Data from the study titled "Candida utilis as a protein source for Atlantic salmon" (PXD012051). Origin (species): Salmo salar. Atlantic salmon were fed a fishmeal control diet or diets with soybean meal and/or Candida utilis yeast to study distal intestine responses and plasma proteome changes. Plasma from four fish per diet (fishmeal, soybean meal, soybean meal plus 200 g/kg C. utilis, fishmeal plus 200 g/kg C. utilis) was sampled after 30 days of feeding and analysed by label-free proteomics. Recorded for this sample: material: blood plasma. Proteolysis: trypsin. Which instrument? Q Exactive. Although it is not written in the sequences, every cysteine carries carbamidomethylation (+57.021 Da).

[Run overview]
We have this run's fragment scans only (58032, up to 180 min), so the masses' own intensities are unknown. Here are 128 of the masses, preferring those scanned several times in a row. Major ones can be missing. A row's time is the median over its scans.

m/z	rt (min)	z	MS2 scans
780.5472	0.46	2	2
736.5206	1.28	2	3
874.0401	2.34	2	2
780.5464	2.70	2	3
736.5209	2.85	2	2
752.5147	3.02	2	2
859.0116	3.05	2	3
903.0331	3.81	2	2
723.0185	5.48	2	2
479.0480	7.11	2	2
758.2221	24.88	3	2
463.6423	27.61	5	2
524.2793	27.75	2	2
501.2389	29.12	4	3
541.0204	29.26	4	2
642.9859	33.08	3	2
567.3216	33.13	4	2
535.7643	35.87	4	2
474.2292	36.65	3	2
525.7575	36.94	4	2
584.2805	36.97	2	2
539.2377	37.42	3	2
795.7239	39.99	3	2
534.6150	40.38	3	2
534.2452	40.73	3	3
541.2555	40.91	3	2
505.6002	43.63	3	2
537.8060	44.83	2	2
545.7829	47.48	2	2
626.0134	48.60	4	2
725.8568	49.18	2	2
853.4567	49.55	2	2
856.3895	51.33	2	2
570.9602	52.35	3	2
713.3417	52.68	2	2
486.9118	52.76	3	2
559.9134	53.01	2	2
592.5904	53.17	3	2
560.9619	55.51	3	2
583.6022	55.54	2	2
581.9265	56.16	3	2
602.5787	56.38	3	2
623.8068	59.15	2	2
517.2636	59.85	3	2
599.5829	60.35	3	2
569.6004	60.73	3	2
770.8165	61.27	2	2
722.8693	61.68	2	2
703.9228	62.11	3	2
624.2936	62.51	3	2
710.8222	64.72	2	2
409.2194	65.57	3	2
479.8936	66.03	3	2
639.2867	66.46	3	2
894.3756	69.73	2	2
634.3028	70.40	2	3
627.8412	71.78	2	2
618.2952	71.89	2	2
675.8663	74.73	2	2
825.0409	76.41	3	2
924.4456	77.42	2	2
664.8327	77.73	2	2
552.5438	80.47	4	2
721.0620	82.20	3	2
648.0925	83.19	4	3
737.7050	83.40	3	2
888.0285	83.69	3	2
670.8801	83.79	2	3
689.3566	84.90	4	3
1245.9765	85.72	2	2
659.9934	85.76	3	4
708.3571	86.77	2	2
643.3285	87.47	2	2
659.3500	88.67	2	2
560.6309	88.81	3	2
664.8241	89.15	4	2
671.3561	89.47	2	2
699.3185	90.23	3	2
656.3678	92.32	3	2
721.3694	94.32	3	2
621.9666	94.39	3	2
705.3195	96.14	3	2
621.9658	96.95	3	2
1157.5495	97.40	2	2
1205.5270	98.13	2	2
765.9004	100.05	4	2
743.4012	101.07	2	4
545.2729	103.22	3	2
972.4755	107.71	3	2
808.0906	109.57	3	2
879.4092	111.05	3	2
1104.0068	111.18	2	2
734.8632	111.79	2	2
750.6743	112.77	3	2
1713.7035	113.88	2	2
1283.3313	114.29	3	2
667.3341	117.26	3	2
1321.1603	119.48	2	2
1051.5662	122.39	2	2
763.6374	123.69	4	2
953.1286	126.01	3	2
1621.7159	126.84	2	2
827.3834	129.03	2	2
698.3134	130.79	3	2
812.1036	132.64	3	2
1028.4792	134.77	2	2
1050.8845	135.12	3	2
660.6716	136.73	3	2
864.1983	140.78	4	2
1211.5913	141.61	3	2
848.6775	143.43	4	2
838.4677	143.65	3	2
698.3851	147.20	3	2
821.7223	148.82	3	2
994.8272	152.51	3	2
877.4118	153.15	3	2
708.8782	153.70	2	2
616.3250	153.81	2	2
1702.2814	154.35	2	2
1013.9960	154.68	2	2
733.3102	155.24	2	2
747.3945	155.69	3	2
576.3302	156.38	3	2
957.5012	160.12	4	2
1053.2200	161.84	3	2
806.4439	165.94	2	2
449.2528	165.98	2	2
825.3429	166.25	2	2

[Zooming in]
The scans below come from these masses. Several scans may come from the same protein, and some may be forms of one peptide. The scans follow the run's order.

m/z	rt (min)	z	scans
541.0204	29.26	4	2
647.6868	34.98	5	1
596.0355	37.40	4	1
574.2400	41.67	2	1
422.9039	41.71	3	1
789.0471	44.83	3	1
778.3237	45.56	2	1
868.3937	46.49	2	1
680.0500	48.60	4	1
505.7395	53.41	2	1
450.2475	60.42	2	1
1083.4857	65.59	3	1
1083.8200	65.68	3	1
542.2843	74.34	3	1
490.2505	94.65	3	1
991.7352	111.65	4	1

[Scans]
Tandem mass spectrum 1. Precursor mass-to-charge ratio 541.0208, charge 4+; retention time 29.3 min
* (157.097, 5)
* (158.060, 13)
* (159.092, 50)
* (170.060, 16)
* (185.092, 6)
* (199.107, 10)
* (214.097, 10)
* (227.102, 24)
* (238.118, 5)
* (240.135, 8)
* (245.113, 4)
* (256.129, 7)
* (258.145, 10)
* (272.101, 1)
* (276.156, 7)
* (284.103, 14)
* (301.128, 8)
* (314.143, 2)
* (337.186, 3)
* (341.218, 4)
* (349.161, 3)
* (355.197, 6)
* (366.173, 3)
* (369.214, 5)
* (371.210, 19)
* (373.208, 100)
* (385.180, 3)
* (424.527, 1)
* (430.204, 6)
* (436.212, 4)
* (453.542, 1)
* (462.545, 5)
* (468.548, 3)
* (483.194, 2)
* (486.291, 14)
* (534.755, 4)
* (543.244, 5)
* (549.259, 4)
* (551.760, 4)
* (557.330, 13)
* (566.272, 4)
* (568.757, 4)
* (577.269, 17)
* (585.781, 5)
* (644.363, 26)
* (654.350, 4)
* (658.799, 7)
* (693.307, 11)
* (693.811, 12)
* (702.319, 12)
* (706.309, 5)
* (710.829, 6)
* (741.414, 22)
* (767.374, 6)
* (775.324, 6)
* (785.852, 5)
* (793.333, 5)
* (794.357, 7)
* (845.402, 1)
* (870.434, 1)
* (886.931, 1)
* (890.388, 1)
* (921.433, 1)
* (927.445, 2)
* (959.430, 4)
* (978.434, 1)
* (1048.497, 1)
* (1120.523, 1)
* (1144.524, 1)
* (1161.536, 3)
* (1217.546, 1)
Assignments:
y2: 276.156
y3: 373.208
y4: 486.291
y5: 557.330
y6: 644.363
y7: 741.414
y7++: 371.210
y14++: 767.374
b2: 301.128
b10++: 585.781
b12++: 710.829
y2-H2O: 258.145
y3-H2O: 355.197
y16-NH3++: 886.931
b2-NH3: 284.103
b4-NH3: 483.194
b7-NH3: 845.402
b10-NH3++: 577.269
b11-NH3++: 658.799
b12-NH3++: 702.319
b14-NH3++: 794.357
internal-SP-CO: 157.097
internal-SP: 185.092
internal-PE-CO: 199.107
internal-PE: 227.102
internal-PSA-H2O: 238.118
internal-PSA: 256.129
internal-PHN: 349.161
internal-PSAL: 369.214
internal-PHNHG: 543.244
internal-PHNHGY: 706.309
immonium W: 159.092
Best candidate: WNAQKPHNHGYSPSALPEK - very strong
Protein: Plasminogen (plg, A0A1S3S8H0)

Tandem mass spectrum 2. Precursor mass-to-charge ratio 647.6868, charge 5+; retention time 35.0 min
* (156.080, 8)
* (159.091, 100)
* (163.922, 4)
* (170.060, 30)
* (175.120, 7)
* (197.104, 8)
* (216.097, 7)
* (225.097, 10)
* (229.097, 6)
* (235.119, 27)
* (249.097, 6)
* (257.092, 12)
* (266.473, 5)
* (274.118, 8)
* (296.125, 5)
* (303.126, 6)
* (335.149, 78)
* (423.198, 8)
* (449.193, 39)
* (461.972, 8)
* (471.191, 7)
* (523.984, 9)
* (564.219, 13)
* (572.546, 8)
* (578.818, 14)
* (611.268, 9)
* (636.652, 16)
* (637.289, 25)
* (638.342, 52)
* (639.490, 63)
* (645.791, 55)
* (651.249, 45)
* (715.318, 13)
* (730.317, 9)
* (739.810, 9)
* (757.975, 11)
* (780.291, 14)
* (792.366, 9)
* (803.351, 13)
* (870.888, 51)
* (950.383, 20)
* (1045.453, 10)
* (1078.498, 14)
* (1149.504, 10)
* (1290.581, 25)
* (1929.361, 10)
Assignments:
y1: 175.120
y2: 335.149
y3: 449.193
y3++: 225.097
y4: 564.219
y5: 651.249
y6: 780.291
y8: 950.383
y9: 1078.498
y11: 1290.581
y11++: 645.791
y15++: 870.888
b2: 274.118
y11-NH3++: 637.289
b4-H2O: 471.191
internal-SQ: 216.097
internal-PH: 235.119
immonium W: 159.091
Best candidate: WSSQSPHQHASFNPESHPDKGLESN(deam)NCR - weak or WSSQSPHQHASFNPESHPDKGLESNN(deam)CR - weak
The doubt is over which residue is modified.
Protein: Plasminogen (plg, A0A1S3S8H0)

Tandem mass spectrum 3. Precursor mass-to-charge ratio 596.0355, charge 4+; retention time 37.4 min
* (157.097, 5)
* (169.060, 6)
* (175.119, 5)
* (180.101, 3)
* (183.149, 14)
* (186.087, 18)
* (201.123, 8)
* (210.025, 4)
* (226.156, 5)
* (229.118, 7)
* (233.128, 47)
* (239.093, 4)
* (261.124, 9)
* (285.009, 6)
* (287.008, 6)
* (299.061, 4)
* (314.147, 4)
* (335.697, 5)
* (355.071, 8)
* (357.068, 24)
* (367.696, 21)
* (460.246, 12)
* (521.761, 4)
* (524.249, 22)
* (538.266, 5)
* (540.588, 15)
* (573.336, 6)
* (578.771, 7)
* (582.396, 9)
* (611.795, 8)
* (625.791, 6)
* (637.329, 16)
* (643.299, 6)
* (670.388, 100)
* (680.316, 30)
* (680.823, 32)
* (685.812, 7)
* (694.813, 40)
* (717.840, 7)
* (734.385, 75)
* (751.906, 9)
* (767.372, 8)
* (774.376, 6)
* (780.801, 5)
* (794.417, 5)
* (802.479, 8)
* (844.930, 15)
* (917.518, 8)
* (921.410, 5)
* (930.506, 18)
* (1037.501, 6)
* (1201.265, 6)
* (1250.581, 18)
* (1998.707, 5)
Assignments:
y1: 175.119
y4: 524.249
y5: 637.329
y6: 734.385
y6++: 367.696
b2: 186.087
b3: 314.147
b10: 1250.581
b10++: 625.791
y5-CH4SO: 573.336
y6-CH4SO: 670.388
y6-CH4SO++: 335.697
y8-CH4SO: 930.506
b2-NH3: 169.060
b11-NH3++: 685.812
Best candidate: GQQYHRPYGYHPYPLTM(ox)TR - strong
Protein: Alpha-2-macroglobulin (LOC106612537, A0ABM3FAY5)

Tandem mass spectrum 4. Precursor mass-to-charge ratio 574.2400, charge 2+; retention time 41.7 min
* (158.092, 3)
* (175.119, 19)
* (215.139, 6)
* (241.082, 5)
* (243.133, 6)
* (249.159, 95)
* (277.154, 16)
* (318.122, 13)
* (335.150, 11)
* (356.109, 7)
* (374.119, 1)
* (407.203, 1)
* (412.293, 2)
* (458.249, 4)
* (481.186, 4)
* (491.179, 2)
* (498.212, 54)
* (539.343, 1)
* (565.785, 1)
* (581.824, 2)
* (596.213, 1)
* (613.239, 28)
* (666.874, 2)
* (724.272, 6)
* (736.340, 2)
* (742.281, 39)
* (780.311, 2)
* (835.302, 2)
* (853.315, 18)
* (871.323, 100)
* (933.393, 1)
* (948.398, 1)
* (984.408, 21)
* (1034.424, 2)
Assignments:
y1: 175.119
y2: 335.150
y3: 498.212
y4: 613.239
y5: 742.281
y6: 871.323
y7: 984.408
b2: 277.154
y1-NH3: 158.092
y2-NH3: 318.122
y3-NH3: 481.186
y4-NH3: 596.213
y5-H2O: 724.272
y6-H2O: 853.315
a2: 249.159
internal-LE-CO: 215.139
internal-LE: 243.133
internal-EED-H2O: 356.109
internal-EED: 374.119
Best candidate: YLEEDYCR - very strong
Protein: Plasminogen (plg, A0A1S3S8H0)

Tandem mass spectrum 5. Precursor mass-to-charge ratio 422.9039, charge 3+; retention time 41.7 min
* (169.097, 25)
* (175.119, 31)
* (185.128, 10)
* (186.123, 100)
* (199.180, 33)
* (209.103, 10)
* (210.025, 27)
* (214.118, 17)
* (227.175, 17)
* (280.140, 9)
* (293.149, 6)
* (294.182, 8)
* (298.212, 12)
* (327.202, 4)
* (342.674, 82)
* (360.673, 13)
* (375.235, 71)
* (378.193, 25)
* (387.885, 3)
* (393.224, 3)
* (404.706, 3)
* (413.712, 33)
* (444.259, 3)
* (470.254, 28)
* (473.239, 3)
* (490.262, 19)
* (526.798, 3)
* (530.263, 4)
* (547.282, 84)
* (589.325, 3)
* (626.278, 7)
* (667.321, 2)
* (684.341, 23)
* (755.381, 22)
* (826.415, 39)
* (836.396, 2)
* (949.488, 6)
Assignments: -
Best candidate: unidentified

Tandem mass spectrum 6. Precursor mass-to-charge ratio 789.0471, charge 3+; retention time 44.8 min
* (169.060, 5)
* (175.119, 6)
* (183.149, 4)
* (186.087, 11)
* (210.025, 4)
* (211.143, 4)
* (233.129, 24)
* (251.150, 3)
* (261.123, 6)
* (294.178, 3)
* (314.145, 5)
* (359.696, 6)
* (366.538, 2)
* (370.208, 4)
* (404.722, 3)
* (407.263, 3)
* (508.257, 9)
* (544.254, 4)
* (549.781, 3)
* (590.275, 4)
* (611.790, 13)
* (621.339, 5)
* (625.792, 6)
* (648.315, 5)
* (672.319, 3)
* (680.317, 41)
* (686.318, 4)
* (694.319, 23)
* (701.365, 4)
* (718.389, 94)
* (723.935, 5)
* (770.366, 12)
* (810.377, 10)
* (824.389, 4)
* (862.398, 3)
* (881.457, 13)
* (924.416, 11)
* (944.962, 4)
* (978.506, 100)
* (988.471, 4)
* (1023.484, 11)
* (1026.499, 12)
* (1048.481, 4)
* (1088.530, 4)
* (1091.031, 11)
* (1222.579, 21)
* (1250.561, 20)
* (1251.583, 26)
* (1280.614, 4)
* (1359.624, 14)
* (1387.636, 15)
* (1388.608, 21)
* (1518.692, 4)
Against scan 3, this peptide measures about 15.99 Da lighter. The peaks in common include scan 3's b2, b3, b10, b10++ and y1. Moved by the same mass, divided by the ion's charge: scan 3's y4 to 508.257, y5 to 621.339, y6 to 718.389, y6++ to 359.696.
Assignments:
y1: 175.119
y4: 508.257
y5: 621.339
y6: 718.389
y6++: 359.696
y7: 881.457
y8: 978.506
y15++: 944.962
y16++: 1026.499
b2: 186.087
b3: 314.145
b6: 770.366
b9++: 544.254
b10: 1250.561
b10++: 625.792
b11: 1387.636
b11++: 694.319
b13++: 824.389
y6-NH3: 701.365
y9-NH3++: 549.781
b2-NH3: 169.060
a10: 1222.579
internal-PL-CO: 183.149
internal-PL: 211.143
internal-PY-CO: 233.129
internal-PY: 261.123
Best candidate: GQQYHRPYGYHPYPLTMTR - very strong
Protein: Alpha-2-macroglobulin (LOC106612537, A0ABM3FAY5)

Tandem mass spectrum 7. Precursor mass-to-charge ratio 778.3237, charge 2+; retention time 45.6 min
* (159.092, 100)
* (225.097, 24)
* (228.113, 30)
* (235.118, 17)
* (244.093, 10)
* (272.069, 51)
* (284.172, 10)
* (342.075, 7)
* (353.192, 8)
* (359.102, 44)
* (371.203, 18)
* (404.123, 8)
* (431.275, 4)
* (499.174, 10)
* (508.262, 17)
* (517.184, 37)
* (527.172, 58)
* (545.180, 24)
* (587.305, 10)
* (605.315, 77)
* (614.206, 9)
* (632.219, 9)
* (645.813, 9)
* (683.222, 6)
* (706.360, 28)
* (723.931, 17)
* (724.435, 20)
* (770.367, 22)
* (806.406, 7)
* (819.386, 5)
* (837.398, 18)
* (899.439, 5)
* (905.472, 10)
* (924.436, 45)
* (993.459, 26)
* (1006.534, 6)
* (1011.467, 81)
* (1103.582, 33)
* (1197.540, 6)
Assignments:
y2: 284.172
y3: 371.203
y4: 508.262
y5: 605.315
y6: 706.360
y7: 837.398
y8: 924.436
y9: 1011.467
y10: 1197.540
b2: 272.069
b3: 359.102
b4: 545.180
y3-H2O: 353.192
y5-H2O: 587.305
y7-H2O: 819.386
y9-H2O: 993.459
b3-NH3: 342.075
b4-H2O: 527.172
b5-H2O: 614.206
a4: 517.184
internal-HS: 225.097
internal-PH: 235.118
immonium W: 159.092
Best candidate: CQ(-nh3)SWSSMTPHSHK - moderate
Protein: Plasminogen (plg, A0A1S3S8H0), if the peptide is right

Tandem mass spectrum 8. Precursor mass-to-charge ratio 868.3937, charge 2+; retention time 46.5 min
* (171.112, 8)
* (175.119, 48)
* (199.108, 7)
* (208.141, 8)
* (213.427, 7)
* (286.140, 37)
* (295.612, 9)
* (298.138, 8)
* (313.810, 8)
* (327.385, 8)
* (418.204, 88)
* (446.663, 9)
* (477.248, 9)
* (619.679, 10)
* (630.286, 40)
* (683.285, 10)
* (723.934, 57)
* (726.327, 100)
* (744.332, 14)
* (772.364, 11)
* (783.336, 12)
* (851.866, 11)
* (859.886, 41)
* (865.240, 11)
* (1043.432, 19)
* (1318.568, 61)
Assignments:
y1: 175.119
y3: 418.204
y5: 630.286
y6: 744.332
y12++: 783.336
b2: 171.112
b3: 286.140
b11: 1318.568
y6-H2O: 726.327
y8-NH3: 1043.432
prec-NH3++: 859.886
Best candidate: GLDLNYCRNPDNER - strong
Protein: Plasminogen (plg, A0A1S3S8H0)

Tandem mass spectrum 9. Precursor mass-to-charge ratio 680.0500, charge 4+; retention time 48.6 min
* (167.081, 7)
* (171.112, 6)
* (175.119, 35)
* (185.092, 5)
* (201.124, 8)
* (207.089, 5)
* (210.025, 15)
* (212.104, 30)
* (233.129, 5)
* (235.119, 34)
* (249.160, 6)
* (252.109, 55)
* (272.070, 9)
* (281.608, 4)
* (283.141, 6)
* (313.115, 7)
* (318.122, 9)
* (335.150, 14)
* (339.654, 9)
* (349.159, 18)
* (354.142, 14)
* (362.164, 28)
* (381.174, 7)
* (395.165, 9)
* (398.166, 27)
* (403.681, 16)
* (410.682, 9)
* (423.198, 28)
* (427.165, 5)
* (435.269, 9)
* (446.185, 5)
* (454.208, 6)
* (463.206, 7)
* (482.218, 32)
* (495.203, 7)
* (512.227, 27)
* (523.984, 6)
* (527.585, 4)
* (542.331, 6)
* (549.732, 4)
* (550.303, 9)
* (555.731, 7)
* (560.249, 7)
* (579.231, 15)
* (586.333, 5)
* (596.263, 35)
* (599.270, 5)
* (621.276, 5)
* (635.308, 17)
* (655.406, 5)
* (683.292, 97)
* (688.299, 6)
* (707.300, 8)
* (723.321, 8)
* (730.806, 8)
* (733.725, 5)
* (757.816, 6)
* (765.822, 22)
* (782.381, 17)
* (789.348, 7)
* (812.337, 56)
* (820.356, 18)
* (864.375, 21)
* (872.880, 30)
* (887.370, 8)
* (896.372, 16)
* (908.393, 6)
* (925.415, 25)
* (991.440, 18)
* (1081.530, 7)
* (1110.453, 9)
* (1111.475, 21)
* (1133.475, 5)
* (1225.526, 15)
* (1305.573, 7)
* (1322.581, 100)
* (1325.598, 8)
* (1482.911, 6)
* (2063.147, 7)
Assignments:
y1: 175.119
y2: 335.150
y3: 482.218
y4: 596.263
y5: 683.292
y6: 812.337
y7: 925.415
y9: 1111.475
y10: 1225.526
y11: 1322.581
y15++: 872.880
b4: 512.227
b6: 723.321
b6++: 362.164
y2-NH3: 318.122
y4-NH3: 579.231
y7-NH3: 908.393
y7-H2O++: 454.208
y15-NH3++: 864.375
b4-NH3: 495.203
b7-NH3++: 427.165
b12-H2O++: 688.299
b16-NH3++: 887.370
a2: 233.129
internal-PS-H2O: 167.081
internal-PS: 185.092
internal-NP: 212.104
internal-PH: 235.119
internal-HN: 252.109
internal-PNA: 283.141
internal-PHN: 349.159
internal-PNAD: 398.166
internal-PSTH: 423.198
internal-HNPN: 463.206
Best candidate: YPHNPNM(ox)TPSTHPNADLESNFCR isolated at M+2 - strong
Protein: Plasminogen (plg, A0A1S3S8H0)

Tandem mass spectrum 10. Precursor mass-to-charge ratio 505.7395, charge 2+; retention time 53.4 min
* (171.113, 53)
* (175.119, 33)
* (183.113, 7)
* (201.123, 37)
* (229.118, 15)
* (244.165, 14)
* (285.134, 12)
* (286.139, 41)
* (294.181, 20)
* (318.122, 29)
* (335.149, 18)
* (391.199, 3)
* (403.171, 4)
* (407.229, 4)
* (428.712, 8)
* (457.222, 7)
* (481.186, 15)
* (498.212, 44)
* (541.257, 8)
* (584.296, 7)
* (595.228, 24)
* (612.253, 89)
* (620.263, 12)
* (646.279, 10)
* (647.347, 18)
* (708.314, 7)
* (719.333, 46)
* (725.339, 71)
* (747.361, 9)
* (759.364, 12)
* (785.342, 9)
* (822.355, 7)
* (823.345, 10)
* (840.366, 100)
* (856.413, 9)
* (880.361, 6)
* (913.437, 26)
Relative to scan 8, the neutral mass is about 725.31 Da lighter. The peaks in common include that scan's b2, b3 and y1.
Assignments:
y1: 175.119
y2: 335.149
y3: 498.212
y4: 612.253
y5: 725.339
y6: 840.366
b2: 171.113
b3: 286.139
y2-NH3: 318.122
y3-NH3: 481.186
y4-NH3: 595.228
y5-NH3: 708.314
y6-H2O: 822.355
y6-NH3: 823.345
internal-LD-CO: 201.123
internal-LD: 229.118
internal-LNY: 391.199
Best candidate: GLDLNYCR - very strong
Protein: Plasminogen (plg, A0A1S3S8H0)

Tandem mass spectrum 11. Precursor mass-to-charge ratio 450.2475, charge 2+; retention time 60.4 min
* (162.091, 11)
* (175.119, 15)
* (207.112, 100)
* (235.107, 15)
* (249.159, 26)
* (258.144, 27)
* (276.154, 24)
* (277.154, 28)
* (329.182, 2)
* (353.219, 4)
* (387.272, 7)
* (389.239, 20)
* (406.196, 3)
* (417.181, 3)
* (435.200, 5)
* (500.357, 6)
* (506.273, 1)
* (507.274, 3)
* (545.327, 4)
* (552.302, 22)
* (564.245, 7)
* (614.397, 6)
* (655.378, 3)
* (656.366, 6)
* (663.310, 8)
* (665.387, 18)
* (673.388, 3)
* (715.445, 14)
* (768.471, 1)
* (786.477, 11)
Assignments:
y2: 276.154
y3: 389.239
y4: 552.302
y5: 665.387
b2: 235.107
y2-H2O: 258.144
a2: 207.112
internal-IY-CO: 249.159
internal-IY: 277.154
internal-YIE: 406.196
Best candidate: SFIYIEK - very strong
Protein: Plasminogen (plg, A0A1S3S8H0)

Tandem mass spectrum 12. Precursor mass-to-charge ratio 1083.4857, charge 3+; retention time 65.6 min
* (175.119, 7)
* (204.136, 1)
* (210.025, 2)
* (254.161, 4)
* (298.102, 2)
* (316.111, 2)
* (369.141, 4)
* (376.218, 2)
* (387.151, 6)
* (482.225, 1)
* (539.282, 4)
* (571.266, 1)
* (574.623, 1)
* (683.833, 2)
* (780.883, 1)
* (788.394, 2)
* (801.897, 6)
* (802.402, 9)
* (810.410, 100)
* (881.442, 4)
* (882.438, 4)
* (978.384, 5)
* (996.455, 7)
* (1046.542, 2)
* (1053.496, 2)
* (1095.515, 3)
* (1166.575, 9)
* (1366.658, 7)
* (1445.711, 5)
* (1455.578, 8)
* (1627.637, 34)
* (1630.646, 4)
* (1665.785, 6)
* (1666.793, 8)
Assignments:
y1: 175.119
y11: 1366.658
y11++: 683.833
y13++: 810.410
b11: 1455.578
b13: 1627.637
y13-NH3++: 801.897
internal-PR: 254.161
y13-NH3++ 13C: 802.402
Best candidate: YLEEDYCRNPDGDPRPWCFTTSPSKR isolated at M+2 - weak
Protein: Plasminogen (plg, A0A1S3S8H0), if the peptide is right

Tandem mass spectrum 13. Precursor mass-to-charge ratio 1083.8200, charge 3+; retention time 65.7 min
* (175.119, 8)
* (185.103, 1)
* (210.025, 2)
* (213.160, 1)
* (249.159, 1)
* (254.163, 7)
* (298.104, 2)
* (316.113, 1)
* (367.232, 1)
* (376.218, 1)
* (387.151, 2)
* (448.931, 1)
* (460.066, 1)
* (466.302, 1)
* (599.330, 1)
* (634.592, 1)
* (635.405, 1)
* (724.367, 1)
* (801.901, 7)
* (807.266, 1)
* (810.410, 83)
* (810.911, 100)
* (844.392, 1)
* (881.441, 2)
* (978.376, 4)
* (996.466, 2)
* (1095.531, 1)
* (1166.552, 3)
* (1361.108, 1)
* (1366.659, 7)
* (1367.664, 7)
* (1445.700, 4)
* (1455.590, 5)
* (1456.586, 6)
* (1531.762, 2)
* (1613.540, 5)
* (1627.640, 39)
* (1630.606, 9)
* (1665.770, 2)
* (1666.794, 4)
Assignments:
y1: 175.119
y11: 1366.659
y13++: 810.410
b11: 1455.590
b13: 1627.640
y13-NH3++: 801.901
a2: 249.159
internal-PR: 254.163
internal-PRPWCF: 844.392
y13++ 13C: 810.911
y11 13C: 1367.664
b11 13C: 1456.586
Best candidate: YLEEDYCRNPDGDPRPWCFTTSPSKR isolated at M+3 - weak
Protein: Plasminogen (plg, A0A1S3S8H0), if the peptide is right

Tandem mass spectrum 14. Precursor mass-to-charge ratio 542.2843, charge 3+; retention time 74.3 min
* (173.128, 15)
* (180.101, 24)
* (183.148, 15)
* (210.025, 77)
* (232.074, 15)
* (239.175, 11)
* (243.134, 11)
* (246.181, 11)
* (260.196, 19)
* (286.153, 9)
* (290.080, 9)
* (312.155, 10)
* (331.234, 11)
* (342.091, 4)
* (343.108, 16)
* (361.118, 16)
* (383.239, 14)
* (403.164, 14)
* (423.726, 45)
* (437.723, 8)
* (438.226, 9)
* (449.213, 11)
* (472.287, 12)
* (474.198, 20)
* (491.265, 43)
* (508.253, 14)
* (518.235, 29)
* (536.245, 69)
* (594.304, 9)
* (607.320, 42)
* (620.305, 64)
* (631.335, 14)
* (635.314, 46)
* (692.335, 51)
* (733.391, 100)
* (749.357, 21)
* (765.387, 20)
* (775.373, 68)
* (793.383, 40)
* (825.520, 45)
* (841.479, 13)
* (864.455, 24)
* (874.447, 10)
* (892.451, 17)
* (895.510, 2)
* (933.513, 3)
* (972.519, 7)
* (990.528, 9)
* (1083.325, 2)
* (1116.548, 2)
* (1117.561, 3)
Assignments:
y2: 260.196
y3: 331.234
y4: 491.265
y5: 620.305
y6: 733.391
y8: 933.513
y9: 990.528
b2: 286.153
b3: 449.213
b4: 536.245
b5: 635.314
b6: 692.335
b7: 793.383
b8: 892.451
y9-H2O: 972.519
b4-H2O: 518.235
b7-H2O: 775.373
b8-H2O: 874.447
b8-H2O++: 437.723
a4: 508.253
a5: 607.320
a7: 765.387
a8: 864.455
internal-CA: 232.074
internal-LE: 243.134
internal-EC: 290.080
internal-ECA-H2O: 343.108
internal-ECA: 361.118
internal-LEC: 403.164
internal-LECA: 474.198
b8-H2O++ 13C: 438.226
Best candidate: REYSVGTVLECAIK - very strong
Protein: Plasminogen (plg, A0A1S3S8H0)

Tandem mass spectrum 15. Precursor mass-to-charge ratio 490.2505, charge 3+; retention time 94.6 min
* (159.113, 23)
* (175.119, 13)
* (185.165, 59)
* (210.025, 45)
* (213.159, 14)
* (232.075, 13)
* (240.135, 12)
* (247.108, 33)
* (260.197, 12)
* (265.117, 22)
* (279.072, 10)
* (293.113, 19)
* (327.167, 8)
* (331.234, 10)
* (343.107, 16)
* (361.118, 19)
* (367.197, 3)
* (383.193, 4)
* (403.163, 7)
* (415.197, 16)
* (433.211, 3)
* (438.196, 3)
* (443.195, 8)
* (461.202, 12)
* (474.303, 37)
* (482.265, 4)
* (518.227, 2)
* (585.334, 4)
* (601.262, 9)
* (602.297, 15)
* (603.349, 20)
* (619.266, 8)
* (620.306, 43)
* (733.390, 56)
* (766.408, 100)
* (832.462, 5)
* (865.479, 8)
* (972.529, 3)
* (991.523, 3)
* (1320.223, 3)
Relative to scan 14, this peptide measures about 156.10 Da lighter. The peaks in common include scan 14's y2, y3, y5 and y6. Moved by the same mass: that scan's b3 to 293.113 (b2 here).
Assignments:
y2: 260.197
y3: 331.234
y5: 620.306
y6: 733.390
y6++: 367.197
y7: 832.462
b2: 293.113
y5-H2O: 602.297
b4-H2O: 461.202
b5-H2O: 518.227
b6-H2O: 619.266
a2: 265.117
internal-ECA-H2O: 343.107
internal-ECA: 361.118
internal-LEC: 403.163
Best candidate: EYSVGTVLECAIK - very strong
Protein: Plasminogen (plg, A0A1S3S8H0)

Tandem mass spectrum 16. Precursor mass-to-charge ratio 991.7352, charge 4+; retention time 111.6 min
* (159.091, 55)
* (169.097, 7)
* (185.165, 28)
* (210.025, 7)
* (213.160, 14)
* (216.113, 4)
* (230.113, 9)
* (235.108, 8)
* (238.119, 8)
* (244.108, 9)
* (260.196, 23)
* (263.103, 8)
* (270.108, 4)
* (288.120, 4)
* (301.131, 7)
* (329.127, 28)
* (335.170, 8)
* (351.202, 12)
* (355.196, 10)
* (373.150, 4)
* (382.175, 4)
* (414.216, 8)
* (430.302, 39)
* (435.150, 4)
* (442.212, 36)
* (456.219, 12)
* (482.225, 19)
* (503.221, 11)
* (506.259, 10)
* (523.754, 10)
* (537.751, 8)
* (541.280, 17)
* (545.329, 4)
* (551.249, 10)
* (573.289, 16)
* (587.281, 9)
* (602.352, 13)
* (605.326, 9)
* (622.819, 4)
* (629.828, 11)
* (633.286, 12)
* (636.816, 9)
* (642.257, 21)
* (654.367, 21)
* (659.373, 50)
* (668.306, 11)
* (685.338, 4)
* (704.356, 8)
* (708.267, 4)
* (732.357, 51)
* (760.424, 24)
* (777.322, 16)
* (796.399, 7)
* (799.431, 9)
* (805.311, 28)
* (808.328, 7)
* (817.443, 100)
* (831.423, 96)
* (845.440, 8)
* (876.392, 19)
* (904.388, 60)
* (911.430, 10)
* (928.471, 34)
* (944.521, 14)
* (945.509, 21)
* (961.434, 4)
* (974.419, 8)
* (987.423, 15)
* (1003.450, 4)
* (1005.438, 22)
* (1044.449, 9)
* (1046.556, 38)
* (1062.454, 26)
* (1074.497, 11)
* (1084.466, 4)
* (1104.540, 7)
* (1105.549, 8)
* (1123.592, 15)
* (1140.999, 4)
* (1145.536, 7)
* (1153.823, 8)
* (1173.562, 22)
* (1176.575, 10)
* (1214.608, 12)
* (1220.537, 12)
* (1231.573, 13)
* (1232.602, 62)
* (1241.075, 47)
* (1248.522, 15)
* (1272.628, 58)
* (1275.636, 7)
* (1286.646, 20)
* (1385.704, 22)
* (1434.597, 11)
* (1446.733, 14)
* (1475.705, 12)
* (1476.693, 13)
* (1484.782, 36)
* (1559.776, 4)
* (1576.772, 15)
Assignments:
y2: 260.196
y4: 430.302
y5: 545.329
y6: 602.352
y7: 659.373
y8: 760.424
y9: 817.443
y10: 945.509
y11: 1046.556
y13: 1232.602
y15: 1475.705
y16: 1576.772
b2: 213.160
b5: 541.280
b6: 654.367
b10: 1123.592
b11: 1286.646
b12: 1385.704
b13: 1484.782
y9-H2O: 799.431
y10-NH3: 928.471
y13-H2O: 1214.608
y18-NH3++: 911.430
y24-H2O++: 1231.573
b15-NH3++: 831.423
a2: 185.165
internal-PA: 169.097
internal-GW-CO: 216.113
internal-TQ: 230.113
internal-GW: 244.108
internal-GTE-H2O: 270.108
internal-GTE: 288.120
internal-GWG: 301.131
internal-PAC: 329.127
internal-VPPG: 351.202
internal-PEK: 355.196
internal-WGE: 373.150
internal-LPAC: 442.212
internal-PPGTE: 482.225
internal-KDYV: 506.259
internal-PEKDY: 633.286
internal-PPGTEC: 642.257
internal-PACLPE: 668.306
internal-PGTECY: 708.267
internal-PEKDYV: 732.357
immonium W: 159.091
Best candidate: VLPACLPEKDYVVPPGTECYVTGWGETQGTGGDGLLK - very strong
Protein: Plasminogen (plg, A0A1S3S8H0)

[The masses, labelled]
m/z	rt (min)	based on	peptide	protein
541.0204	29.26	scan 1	WNAQKPHNHGYSPSALPEK	plg
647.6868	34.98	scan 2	WSSQSPHQHASFNPESHPDKGLESN(deam)NCR (site uncertain)	plg
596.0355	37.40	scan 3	GQQYHRPYGYHPYPLTM(ox)TR	Alpha-2-macroglobulin (A0ABM3FAY5)
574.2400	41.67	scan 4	YLEEDYCR	plg
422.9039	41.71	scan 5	unassigned	-
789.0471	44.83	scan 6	GQQYHRPYGYHPYPLTMTR	Alpha-2-macroglobulin (A0ABM3FAY5)
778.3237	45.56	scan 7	CQ(-nh3)SWSSMTPHSHK (uncertain)	plg, if the peptide is right
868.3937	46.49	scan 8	GLDLNYCRNPDNER	plg
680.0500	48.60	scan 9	YPHNPNM(ox)TPSTHPNADLESNFCR isolated at M+2	plg
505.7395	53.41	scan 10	GLDLNYCR	plg
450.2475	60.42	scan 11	SFIYIEK	plg
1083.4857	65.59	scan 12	YLEEDYCRNPDGDPRPWCFTTSPSKR isolated at M+2 (uncertain)	plg, if the peptide is right
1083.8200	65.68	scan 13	YLEEDYCRNPDGDPRPWCFTTSPSKR isolated at M+3 (uncertain)	plg, if the peptide is right
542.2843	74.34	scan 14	REYSVGTVLECAIK	plg
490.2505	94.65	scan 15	EYSVGTVLECAIK	plg
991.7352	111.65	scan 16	VLPACLPEKDYVVPPGTECYVTGWGETQGTGGDGLLK	plg

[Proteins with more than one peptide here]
- Scans 1, 2, 4, 8, 9, 10, 11, 14, 15 and 16: 10 peptides of Plasminogen (plg, A0A1S3S8H0). These scans cover residues 38-51, 62-68, 130-152, 208-234, 317-330, 501-528 and 675-711 of its 805 residues. Scans 7, 12 and 13 may belong here too.